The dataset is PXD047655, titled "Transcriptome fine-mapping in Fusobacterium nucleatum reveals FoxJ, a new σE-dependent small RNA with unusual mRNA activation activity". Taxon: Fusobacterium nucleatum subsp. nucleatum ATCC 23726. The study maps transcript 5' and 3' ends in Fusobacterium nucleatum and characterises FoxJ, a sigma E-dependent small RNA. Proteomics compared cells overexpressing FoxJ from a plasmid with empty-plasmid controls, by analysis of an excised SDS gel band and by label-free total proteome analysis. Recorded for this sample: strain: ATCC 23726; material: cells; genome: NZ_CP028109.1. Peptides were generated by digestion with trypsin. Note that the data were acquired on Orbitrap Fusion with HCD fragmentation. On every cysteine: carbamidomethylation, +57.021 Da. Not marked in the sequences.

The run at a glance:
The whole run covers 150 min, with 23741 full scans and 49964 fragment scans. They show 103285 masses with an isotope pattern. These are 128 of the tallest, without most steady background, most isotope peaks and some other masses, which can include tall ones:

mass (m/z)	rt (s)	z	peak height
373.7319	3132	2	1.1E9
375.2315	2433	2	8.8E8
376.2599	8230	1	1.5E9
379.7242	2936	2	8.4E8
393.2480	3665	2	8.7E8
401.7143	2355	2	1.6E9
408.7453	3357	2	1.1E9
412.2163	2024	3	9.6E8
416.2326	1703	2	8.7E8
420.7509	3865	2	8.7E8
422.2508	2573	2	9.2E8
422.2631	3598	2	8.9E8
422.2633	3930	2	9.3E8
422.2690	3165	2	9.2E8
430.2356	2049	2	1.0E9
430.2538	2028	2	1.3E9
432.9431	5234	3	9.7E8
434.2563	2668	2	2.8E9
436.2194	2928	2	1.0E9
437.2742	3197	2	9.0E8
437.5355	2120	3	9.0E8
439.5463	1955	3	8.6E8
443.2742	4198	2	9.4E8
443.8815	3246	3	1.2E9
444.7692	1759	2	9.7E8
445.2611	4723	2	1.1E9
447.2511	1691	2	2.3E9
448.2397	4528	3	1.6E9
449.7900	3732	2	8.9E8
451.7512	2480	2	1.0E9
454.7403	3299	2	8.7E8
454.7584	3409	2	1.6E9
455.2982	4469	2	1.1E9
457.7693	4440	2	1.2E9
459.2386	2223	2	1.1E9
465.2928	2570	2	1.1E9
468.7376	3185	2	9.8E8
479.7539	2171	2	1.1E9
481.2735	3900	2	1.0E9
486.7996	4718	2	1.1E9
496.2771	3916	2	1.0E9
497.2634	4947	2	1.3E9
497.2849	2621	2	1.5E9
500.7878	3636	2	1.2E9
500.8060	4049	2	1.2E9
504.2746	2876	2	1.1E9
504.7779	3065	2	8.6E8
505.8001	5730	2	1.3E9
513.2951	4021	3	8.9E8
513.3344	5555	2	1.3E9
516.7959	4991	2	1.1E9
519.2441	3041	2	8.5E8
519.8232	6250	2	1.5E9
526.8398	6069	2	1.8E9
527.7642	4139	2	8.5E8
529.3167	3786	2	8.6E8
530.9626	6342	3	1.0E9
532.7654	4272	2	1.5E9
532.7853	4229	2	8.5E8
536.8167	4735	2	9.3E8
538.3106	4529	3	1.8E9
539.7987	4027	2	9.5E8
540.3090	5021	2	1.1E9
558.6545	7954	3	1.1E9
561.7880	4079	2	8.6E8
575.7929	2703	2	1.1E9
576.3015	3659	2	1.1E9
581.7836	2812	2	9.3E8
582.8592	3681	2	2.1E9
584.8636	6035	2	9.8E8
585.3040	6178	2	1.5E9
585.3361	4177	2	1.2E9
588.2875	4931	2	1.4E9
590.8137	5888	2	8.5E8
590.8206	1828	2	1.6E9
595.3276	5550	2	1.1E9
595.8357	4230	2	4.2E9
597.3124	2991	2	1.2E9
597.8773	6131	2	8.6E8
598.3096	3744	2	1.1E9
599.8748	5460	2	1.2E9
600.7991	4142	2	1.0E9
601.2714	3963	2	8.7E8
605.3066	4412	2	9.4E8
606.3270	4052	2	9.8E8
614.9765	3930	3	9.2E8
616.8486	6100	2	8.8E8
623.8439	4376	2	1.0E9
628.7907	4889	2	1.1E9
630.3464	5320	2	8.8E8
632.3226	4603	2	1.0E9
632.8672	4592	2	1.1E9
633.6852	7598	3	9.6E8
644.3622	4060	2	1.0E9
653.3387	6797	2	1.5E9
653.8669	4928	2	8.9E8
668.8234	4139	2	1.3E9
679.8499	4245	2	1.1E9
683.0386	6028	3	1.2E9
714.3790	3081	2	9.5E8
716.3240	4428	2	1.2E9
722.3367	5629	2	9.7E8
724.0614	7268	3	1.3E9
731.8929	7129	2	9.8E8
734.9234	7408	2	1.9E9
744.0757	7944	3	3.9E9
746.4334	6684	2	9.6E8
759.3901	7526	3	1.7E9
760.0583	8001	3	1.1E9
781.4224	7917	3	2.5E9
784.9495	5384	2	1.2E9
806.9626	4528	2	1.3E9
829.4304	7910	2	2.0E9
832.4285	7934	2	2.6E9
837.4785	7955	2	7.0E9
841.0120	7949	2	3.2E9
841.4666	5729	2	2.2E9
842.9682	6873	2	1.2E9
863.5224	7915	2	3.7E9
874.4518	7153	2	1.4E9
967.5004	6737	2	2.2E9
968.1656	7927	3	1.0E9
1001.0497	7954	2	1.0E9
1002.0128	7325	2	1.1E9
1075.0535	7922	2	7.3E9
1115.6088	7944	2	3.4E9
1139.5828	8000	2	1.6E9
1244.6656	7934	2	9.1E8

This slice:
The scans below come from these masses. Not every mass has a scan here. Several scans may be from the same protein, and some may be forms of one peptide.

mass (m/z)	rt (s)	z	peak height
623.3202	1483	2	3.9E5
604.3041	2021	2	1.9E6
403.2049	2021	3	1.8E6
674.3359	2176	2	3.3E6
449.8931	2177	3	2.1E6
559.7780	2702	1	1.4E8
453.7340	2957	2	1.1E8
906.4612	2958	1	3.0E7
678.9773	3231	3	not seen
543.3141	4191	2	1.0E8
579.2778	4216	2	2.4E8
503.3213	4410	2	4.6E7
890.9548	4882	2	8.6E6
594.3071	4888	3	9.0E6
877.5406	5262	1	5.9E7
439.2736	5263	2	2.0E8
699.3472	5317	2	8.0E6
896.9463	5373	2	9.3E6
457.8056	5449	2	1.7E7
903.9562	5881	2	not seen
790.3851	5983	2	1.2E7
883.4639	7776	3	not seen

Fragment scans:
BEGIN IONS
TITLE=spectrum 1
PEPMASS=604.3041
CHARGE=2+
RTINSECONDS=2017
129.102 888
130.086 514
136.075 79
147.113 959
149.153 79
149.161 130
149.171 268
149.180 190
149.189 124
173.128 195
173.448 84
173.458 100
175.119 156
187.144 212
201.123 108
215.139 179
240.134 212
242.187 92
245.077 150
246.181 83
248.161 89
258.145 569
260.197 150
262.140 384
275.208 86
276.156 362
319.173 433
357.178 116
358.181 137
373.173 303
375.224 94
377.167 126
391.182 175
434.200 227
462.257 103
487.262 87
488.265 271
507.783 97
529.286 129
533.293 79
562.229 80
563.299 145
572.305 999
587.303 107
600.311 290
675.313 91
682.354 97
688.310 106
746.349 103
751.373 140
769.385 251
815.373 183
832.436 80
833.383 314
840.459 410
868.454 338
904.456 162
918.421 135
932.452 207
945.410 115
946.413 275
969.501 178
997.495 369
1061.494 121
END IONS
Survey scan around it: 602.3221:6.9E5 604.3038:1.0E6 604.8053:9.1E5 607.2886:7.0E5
Assignment: ERM(+15.99)EIASVEK 99%
Marked peaks: 147.113 y1 | 276.156 y2 | 375.224 y3 | 462.257 y4 | 533.293 y5 | 562.229 b4 | 675.313 b5 | 746.349 b6 | 833.383 b7 | 932.452 b8 | 1061.494 b9 | 129.102 y1-H2O | 130.086 y1-NH3 | 258.145 y2-H2O | 682.354 b6-CH4SO | 769.385 b7-CH4SO | 815.373 b7-H2O | 868.454 b8-CH4SO | 997.495 b9-CH4SO | 904.456 a8 | 572.305 prec-CH4SO++

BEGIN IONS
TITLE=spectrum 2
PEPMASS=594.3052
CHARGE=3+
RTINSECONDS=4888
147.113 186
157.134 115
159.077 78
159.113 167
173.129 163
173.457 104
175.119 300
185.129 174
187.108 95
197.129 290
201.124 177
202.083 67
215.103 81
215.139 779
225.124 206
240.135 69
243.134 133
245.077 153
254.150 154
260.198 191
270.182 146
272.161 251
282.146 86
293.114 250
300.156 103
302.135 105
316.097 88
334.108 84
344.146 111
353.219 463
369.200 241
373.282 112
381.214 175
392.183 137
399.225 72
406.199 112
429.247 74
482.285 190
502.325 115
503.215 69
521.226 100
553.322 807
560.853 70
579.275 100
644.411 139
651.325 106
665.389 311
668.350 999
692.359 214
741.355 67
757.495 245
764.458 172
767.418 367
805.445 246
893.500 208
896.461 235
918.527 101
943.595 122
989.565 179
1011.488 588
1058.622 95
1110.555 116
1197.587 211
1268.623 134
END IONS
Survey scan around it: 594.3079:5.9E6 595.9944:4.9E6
Assignment: SNKVDNTEEVYEILK 90%
Marked peaks: 147.113 y1 | 260.198 y2 | 373.282 y3 | 502.325 y4 | 665.389 y5 | 764.458 y6 | 893.500 y7 | 202.083 b2 | 429.247 b4 | 741.355 b7-H2O

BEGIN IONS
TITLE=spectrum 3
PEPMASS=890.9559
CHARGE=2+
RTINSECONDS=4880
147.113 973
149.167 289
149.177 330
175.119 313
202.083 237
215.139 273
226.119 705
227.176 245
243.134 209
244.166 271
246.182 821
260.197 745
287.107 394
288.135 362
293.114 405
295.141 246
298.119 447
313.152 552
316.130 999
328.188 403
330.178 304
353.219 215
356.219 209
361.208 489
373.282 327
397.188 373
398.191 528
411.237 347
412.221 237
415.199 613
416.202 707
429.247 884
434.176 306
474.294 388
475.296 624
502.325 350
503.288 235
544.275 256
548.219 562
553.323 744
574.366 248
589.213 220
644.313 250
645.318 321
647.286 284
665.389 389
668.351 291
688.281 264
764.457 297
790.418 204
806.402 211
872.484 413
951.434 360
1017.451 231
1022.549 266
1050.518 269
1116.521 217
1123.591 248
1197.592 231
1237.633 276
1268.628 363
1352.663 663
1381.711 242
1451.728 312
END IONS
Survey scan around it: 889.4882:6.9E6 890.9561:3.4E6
Same neutral mass as scan 2, in a different charge state and at about the same time. Shared peaks include scan 2's b2, b4, y1, y2, y3, y4, y5 and y6.
Assignment: SNKVDNTEEVYEILK 99%
Marked peaks: 147.113 y1 | 260.197 y2 | 373.282 y3 | 502.325 y4 | 665.389 y5 | 764.457 y6 | 1022.549 y8 | 1123.591 y9 | 1237.633 y10 | 1352.663 y11 | 1451.728 y12 | 790.418 y13++ | 202.083 b2 | 330.178 b3 | 429.247 b4 | 544.275 b5 | 1017.451 b9 | 1116.521 b10 | 313.152 b3-NH3 | 411.237 b4-H2O | 412.221 b4-NH3 | 356.219 internal EIL

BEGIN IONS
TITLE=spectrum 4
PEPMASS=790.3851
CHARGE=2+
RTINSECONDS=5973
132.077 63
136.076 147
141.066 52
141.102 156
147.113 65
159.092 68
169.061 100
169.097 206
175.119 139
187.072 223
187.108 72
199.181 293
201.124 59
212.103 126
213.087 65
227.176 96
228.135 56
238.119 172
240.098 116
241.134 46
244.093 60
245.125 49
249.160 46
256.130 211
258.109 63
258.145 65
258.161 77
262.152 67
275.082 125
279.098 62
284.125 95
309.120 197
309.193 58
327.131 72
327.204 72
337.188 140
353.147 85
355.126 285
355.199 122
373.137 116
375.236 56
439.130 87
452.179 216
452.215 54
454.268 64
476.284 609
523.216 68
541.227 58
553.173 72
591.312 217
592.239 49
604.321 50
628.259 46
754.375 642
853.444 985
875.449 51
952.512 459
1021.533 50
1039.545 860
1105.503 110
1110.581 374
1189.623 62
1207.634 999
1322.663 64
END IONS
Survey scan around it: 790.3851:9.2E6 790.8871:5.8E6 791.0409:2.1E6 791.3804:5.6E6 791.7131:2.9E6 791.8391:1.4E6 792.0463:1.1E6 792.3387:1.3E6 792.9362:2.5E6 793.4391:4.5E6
Assignment: EGADPASVVYDTLSR 99%
Marked peaks: 175.119 y1 | 262.152 y2 | 375.236 y3 | 476.284 y4 | 591.312 y5 | 754.375 y6 | 853.444 y7 | 952.512 y8 | 1039.545 y9 | 1110.581 y10 | 1207.634 y11 | 604.321 y11++ | 1322.663 y12 | 187.072 b2 | 258.109 b3 | 373.137 b4 | 541.227 b6 | 628.259 b7 | 245.125 y2-NH3 | 1021.533 y9-H2O | 1189.623 y11-H2O | 169.061 b2-H2O | 240.098 b3-H2O | 355.126 b4-H2O | 452.179 b5-H2O | 523.216 b6-H2O | 141.102 internal PA-CO | 169.097 internal PA | 187.108 internal SV | 201.124 internal LS | 213.087 internal DP | 238.119 internal PAS-H2O | 244.093 internal GAD | 256.130 internal PAS | 258.145 internal ASV | 279.098 internal YD | 284.125 internal ADP | 355.199 internal PASV | 454.268 internal PASVV | 136.076 Imm-Y

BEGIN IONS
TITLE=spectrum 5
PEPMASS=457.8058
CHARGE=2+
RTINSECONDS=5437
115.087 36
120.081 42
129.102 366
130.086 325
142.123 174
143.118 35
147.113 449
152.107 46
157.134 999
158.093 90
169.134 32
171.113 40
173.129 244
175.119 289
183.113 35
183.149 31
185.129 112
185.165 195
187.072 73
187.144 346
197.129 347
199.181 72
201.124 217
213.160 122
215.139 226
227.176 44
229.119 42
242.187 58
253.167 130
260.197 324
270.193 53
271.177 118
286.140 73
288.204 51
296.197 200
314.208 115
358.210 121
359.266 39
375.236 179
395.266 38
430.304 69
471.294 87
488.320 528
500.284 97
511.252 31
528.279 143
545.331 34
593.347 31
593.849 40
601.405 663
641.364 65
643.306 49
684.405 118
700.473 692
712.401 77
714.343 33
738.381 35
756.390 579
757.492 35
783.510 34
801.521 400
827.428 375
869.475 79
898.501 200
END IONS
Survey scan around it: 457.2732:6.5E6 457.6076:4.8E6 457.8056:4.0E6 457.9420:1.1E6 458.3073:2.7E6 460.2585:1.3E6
Assignment: ITVIISLR 50% / ITVILSLR 50%
Marked peaks (first sequence): 175.119 y1 | 288.204 y2 | 375.236 y3 | 488.320 y4 | 601.405 y5 | 700.473 y6 | 801.521 y7 | 215.139 b2 | 314.208 b3 | 158.093 y1-NH3 | 270.193 y2-H2O | 271.177 y2-NH3 | 358.210 y3-NH3 | 471.294 y4-NH3 | 783.510 y7-H2O | 197.129 b2-H2O | 296.197 b3-H2O | 187.144 a2 | 173.129 internal TV-CO | 183.113 internal TV-H2O | 185.165 internal VI-CO | 199.181 internal II-CO | 201.124 internal TV | 213.160 internal VI | 227.176 internal II
Likely interfering peptide: AILREELDAVLK (3+, m/z 457.27): 147.113 y1 | 185.129 b2 | 260.197 y2 | 359.266 y3 | 430.304 y4 | 545.331 y5 | 712.401 b6

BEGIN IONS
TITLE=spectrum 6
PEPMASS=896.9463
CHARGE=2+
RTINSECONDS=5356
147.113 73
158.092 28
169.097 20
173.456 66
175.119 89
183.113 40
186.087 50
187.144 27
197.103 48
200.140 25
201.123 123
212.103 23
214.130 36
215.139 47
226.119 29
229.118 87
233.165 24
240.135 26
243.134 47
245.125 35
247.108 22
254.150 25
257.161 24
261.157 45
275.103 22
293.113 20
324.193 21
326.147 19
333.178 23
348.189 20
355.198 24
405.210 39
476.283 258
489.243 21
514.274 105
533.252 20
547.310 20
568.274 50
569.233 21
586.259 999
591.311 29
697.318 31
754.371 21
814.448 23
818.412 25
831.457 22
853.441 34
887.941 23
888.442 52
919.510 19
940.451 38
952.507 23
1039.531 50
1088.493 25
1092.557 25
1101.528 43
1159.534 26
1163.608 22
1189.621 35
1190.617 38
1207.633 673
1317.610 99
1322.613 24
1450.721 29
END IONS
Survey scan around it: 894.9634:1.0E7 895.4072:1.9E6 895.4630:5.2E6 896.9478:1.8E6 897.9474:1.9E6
Against scan 4, the neutral mass is about 213.12 Da heavier. Recurring here: scan 4's y1, y4, y5, y6, y7, y8 and y11. Shifted by that mass: that scan's b4 to 586.259 (b6 here).
Assignment: GREGADPASVVYDTLSR 99%
Marked peaks: 175.119 y1 | 476.283 y4 | 591.311 y5 | 754.371 y6 | 853.441 y7 | 952.507 y8 | 1207.633 y11 | 1450.721 y14 | 214.130 b2 | 586.259 b6 | 940.451 b10 | 1317.610 b13 | 158.092 y1-NH3 | 245.125 y2-NH3 | 1189.621 y11-H2O | 1190.617 y11-NH3 | 197.103 b2-NH3 | 326.147 b3-NH3 | 569.233 b6-NH3 | 887.941 prec-H2O++ | 169.097 internal PA | 183.113 internal LS-H2O | 187.144 internal TL-CO | 201.123 internal LS | 215.139 internal TL | 355.198 internal PASV

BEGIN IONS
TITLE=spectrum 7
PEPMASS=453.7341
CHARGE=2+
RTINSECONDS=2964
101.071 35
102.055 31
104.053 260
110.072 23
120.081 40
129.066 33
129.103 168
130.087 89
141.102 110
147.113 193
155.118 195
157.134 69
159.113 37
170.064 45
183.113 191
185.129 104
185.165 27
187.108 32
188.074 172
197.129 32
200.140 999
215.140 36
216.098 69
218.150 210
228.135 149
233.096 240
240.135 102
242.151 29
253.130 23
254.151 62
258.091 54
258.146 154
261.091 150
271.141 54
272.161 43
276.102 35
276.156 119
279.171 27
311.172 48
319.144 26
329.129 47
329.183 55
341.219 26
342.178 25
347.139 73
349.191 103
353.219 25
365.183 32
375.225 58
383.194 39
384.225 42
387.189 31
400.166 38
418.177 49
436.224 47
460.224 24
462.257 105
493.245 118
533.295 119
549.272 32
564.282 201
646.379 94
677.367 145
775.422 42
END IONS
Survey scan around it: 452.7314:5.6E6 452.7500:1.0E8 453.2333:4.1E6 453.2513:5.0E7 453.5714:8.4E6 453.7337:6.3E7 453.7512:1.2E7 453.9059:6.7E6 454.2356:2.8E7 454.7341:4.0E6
Compared with scan 1, the neutral mass is about 301.14 Da lighter. Recurring here: scan 1's y1, y2, y3, y4 and y5. Shifted by that mass: that scan's b4 to 261.091 (b2 here).
Assignment: MEIASVEK 99%
Marked peaks: 147.113 y1 | 276.156 y2 | 375.225 y3 | 462.257 y4 | 533.295 y5 | 646.379 y6 | 775.422 y7 | 261.091 b2 | 129.103 y1-H2O | 130.087 y1-NH3 | 258.146 y2-H2O | 233.096 a2 | 254.151 internal IAS-H2O | 272.161 internal IAS | 387.189 internal ASVE | 102.055 Imm-E | 104.053 Imm-M
Likely interfering peptide: NIIAGSMAK (2+, m/z 452.75): 218.150 y2 | 228.135 b2 | 341.219 b3 | 349.191 y3 | 436.224 y4 | 493.245 y5 | 564.282 y6 | 677.367 y7

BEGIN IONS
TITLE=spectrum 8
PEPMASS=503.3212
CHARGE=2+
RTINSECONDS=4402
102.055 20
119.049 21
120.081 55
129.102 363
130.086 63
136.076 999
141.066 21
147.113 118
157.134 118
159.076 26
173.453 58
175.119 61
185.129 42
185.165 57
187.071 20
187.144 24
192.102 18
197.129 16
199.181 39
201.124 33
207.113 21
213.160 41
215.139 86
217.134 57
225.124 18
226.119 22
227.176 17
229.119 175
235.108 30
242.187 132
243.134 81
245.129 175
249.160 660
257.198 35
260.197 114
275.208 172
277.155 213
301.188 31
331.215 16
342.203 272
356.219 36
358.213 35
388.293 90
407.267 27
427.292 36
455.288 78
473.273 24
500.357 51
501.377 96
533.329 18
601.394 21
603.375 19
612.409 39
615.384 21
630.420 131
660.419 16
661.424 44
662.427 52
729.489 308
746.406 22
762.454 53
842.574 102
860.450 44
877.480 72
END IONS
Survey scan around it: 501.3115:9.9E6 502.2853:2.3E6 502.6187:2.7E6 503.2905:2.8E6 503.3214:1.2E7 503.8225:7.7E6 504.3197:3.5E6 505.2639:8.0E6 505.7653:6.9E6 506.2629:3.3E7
Assignment: YLVELLKK 99%
Marked peaks: 147.113 y1 | 275.208 y2 | 388.293 y3 | 501.377 y4 | 630.420 y5 | 729.489 y6 | 842.574 y7 | 277.155 b2 | 129.102 y1-H2O | 130.086 y1-NH3 | 257.198 y2-H2O | 612.409 y5-H2O | 358.213 b3-H2O | 249.160 a2 | 185.165 internal LV-CO | 199.181 internal LL-CO | 201.124 internal VE-CO | 213.160 internal LV | 215.139 internal EL-CO | 225.124 internal EL-H2O | 227.176 internal LL | 229.119 internal VE | 242.187 internal LK | 243.134 internal EL | 342.203 internal LVE | 356.219 internal ELL | 455.288 internal LVEL | 102.055 Imm-E | 136.076 Imm-Y

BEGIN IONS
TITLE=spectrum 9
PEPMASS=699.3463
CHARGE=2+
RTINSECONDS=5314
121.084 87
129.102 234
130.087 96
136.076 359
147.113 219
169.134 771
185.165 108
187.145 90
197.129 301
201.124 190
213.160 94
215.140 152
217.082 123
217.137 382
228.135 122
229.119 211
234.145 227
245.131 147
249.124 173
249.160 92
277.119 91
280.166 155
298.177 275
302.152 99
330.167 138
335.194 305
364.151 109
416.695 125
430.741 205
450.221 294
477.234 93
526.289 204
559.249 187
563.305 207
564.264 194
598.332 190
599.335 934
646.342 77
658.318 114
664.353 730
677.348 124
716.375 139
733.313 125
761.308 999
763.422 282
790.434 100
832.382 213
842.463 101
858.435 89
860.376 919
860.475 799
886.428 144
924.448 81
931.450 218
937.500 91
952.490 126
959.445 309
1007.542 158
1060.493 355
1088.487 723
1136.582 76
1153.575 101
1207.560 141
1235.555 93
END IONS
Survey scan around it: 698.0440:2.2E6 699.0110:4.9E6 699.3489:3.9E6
Assignment: LMSEFLLSQDSK 90%
Marked peaks: 147.113 y1 | 234.145 y2 | 477.234 y4 | 564.264 y5 | 677.348 y6 | 790.434 y7 | 937.500 y8 | 1153.575 y10 | 245.131 b2 | 129.102 y1-H2O | 130.087 y1-NH3 | 217.137 a2

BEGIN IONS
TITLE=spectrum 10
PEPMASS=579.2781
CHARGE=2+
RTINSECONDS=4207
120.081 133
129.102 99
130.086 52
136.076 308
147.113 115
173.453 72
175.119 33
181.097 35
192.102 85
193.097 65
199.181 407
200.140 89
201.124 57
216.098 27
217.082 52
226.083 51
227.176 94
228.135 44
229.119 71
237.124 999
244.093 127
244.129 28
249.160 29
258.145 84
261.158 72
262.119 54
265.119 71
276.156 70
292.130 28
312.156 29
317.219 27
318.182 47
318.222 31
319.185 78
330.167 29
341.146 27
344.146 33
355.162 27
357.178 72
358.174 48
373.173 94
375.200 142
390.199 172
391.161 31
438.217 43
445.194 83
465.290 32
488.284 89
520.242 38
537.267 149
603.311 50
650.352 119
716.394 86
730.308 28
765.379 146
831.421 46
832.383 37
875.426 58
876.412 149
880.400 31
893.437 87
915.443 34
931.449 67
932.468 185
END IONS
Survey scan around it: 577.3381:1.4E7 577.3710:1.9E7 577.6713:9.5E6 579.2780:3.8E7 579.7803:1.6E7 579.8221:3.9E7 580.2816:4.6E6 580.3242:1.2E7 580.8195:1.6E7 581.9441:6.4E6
Assignment: TYQDLFNEK 99%
Marked peaks: 147.113 y1 | 276.156 y2 | 390.199 y3 | 537.267 y4 | 650.352 y5 | 765.379 y6 | 893.437 y7 | 265.119 b2 | 129.102 y1-H2O | 130.086 y1-NH3 | 258.145 y2-H2O | 373.173 y3-NH3 | 520.242 y4-NH3 | 875.426 y7-H2O | 876.412 y7-NH3 | 438.217 y7-H2O++ | 237.124 a2 | 201.124 internal DL-CO | 216.098 internal QD-CO | 229.119 internal DL | 244.093 internal QD | 262.119 internal FN | 292.130 internal YQ | 357.178 internal QDL | 391.161 internal FNE | 120.081 Imm-F | 136.076 Imm-Y
Likely interfering peptide: IITDLDLNNK (2+, m/z 579.82): 227.176 b2 | 261.158 y2 | 375.200 y3 | 488.284 y4 | 603.311 y5 | 716.394 y6 | 831.421 y7 | 932.468 y8

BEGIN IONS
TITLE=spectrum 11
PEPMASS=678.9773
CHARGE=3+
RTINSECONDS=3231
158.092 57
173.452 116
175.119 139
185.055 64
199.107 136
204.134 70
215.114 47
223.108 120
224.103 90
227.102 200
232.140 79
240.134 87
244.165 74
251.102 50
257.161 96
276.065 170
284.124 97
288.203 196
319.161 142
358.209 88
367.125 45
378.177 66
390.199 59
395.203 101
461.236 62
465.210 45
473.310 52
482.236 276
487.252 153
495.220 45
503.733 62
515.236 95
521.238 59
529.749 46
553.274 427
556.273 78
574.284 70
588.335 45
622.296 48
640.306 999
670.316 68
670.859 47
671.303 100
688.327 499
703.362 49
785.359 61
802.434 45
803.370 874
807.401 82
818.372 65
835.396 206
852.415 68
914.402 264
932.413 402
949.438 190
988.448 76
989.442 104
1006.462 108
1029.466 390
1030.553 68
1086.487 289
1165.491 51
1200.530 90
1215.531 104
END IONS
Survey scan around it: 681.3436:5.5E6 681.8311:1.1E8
Assignment: no peptide assigned

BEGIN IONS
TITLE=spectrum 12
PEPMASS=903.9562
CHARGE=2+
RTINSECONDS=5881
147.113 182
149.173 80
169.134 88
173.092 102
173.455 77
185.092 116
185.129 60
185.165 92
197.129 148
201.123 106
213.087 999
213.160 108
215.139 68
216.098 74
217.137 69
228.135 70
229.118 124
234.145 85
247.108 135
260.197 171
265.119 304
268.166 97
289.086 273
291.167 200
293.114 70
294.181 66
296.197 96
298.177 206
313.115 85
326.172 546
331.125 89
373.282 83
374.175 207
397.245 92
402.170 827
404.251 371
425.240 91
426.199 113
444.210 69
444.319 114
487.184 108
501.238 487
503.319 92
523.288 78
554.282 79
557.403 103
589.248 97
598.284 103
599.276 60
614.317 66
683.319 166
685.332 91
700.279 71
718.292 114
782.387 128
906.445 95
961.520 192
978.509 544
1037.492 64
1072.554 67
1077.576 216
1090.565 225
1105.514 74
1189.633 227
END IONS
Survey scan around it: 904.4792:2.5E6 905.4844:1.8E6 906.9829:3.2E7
Assignment: EYPDIVESSDN(+0.98)LAIIK 95%
Marked peaks: 147.113 y1 | 260.197 y2 | 373.282 y3 | 444.319 y4 | 557.403 y5 | 961.520 y9 | 1090.565 y10 | 1189.633 y11 | 293.114 b2 | 1072.554 y10-H2O | 487.184 b4-H2O | 265.119 a2

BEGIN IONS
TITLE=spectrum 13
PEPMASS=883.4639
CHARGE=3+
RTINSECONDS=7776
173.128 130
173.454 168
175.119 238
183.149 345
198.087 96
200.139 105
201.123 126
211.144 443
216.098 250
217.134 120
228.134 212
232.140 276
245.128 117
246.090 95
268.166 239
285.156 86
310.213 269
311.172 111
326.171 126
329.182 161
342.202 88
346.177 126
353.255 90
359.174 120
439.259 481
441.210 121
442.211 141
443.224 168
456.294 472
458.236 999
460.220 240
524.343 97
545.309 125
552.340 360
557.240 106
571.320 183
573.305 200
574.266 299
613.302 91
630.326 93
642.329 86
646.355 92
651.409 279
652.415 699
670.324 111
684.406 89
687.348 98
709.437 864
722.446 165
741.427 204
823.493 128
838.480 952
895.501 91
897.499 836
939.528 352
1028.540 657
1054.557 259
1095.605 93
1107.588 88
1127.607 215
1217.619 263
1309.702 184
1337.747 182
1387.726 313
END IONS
Assignment: unidentified
A peptide near this m/z would explain some peaks: NTLNMIPFTNIGLYDTPGLIPEGR (3+, m/z 882.79): 175.119 y1 | 216.098 b2 | 232.140 y2 | 329.182 b3 | 443.224 b4 | 458.236 y4 | 571.320 y5 | 574.266 b5 | 684.406 y6 | 687.348 b6 | 741.427 y7 | 838.480 y8 | 939.528 y9 | 1054.557 y10 | 1217.619 y11 | 1387.726 y13

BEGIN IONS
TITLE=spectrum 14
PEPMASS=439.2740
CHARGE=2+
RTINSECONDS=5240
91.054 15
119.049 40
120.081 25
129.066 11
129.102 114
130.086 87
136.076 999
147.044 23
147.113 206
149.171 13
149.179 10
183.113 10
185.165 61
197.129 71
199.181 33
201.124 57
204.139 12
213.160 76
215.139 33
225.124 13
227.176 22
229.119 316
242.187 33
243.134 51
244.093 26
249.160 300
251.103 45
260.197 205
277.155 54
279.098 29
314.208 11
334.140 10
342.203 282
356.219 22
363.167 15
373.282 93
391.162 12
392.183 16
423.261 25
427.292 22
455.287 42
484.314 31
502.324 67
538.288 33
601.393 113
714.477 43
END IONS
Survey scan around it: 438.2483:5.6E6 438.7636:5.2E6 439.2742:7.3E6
Against scan 8, the neutral mass is about 128.09 Da lighter. The peaks in common include scan 8's b2 and y1. Shifted by that mass: that scan's y3 to 260.197 (y2 here), y4 to 373.282 (y3 here), y5 to 502.324 (y4 here), y6 to 601.393 (y5 here), y7 to 714.477 (y6 here).
Assignment: YLVELLK 99%
Marked peaks: 147.113 y1 | 260.197 y2 | 373.282 y3 | 502.324 y4 | 601.393 y5 | 714.477 y6 | 277.155 b2 | 129.102 y1-H2O | 130.086 y1-NH3 | 242.187 y2-H2O | 484.314 y4-H2O | 249.160 a2 | 185.165 internal LV-CO | 199.181 internal LL-CO | 201.124 internal VE-CO | 213.160 internal LV | 215.139 internal EL-CO | 225.124 internal EL-H2O | 227.176 internal LL | 229.119 internal VE | 243.134 internal EL | 342.203 internal LVE | 356.219 internal ELL | 455.287 internal LVEL | 136.076 Imm-Y

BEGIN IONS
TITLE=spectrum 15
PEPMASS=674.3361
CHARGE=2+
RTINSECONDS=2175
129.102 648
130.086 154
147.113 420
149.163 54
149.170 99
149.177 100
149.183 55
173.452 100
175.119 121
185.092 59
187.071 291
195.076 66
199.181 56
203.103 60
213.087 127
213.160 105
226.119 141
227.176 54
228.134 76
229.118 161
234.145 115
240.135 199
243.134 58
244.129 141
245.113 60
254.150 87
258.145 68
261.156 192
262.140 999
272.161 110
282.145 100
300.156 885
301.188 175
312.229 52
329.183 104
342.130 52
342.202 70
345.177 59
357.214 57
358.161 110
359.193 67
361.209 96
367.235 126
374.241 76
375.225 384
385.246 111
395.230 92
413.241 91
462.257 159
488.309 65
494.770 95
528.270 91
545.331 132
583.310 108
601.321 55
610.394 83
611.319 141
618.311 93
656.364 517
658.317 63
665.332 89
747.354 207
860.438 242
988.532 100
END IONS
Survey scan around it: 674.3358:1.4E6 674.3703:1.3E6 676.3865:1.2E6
Assignment: ETEKIEEQVDK 99%
Marked peaks: 147.113 y1 | 262.140 y2 | 361.209 y3 | 618.311 y5 | 747.354 y6 | 860.438 y7 | 988.532 y8 | 494.770 y8++ | 601.321 b5 | 129.102 y1-H2O | 130.086 y1-NH3 | 244.129 y2-H2O | 245.113 y2-NH3 | 213.087 b2-H2O | 342.130 b3-H2O | 583.310 b5-H2O | 203.103 a2 | 665.332 prec-H2O++ | 359.193 internal TEK

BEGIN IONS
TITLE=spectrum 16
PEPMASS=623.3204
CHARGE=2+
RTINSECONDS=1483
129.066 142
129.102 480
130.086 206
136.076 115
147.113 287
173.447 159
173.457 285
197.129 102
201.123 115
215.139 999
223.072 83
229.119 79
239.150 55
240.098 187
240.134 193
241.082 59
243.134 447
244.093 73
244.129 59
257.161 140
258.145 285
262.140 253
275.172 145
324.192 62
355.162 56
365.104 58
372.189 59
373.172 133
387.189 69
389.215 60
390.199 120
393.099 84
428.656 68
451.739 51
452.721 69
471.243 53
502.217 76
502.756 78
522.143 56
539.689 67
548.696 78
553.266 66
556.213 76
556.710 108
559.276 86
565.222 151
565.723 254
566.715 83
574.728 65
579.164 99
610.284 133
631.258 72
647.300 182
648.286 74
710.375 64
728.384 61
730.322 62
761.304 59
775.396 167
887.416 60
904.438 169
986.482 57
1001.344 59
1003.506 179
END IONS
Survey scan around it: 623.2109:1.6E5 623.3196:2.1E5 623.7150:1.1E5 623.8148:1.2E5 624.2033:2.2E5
Assignment: EIVEKEENQK 99%
Marked peaks: 147.113 y1 | 275.172 y2 | 389.215 y3 | 647.300 y5 | 775.396 y6 | 904.438 y7 | 452.721 y7++ | 1003.506 y8 | 243.134 b2 | 471.243 b4 | 728.384 b6 | 129.102 y1-H2O | 130.086 y1-NH3 | 257.161 y2-H2O | 258.145 y2-NH3 | 372.189 y3-NH3 | 887.416 y7-NH3 | 986.482 y8-NH3 | 324.192 b3-H2O | 710.375 b6-H2O | 215.139 a2 | 201.123 internal VE-CO | 229.119 internal VE | 244.093 internal EN | 387.189 internal EKE

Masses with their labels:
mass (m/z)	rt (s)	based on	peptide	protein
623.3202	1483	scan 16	EIVEKEENQK	ftsY
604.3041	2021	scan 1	ERM(+15.99)EIASVEK	pepD
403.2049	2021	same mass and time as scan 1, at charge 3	ERM(+15.99)EIASVEK	pepD
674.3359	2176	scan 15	ETEKIEEQVDK	ftsY
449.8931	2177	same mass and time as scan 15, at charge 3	ETEKIEEQVDK	ftsY
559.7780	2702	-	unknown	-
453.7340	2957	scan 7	MEIASVEK	pepD
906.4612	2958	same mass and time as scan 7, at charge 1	MEIASVEK	pepD
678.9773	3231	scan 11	unknown	-
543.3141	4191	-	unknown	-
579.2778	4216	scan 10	TYQDLFNEK	pepD
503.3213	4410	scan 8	YLVELLKK	pepD
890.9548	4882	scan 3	SNKVDNTEEVYEILK	ftsY
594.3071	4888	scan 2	SNKVDNTEEVYEILK	ftsY
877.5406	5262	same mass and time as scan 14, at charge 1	YLVELLK	pepD
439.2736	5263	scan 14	YLVELLK	pepD
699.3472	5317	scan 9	LMSEFLLSQDSK	ftsY
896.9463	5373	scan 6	GREGADPASVVYDTLSR	ftsY
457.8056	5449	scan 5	ITVIISLR (I or L uncertain)	pepD
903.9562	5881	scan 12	EYPDIVESSDN(+0.98)LAIIK	pepD
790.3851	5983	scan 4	EGADPASVVYDTLSR	ftsY
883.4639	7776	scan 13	unknown	-

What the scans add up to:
- Scans 1, 5, 7, 8, 10, 12 and 14: 7 peptides of Cytosol non-specific dipeptidase (pepD, D5REV5). These scans cover residues 340-355, 361-368, 417-425, 464-473 and 477-484 of its 486 residues.
- Scans 2, 3, 4, 6, 9, 15 and 16: 6 peptides of Signal recognition particle receptor FtsY (ftsY, D5RCM6). These scans cover residues 12-22, 25-34, 97-111, 113-124 and 193-209 of its 333 residues.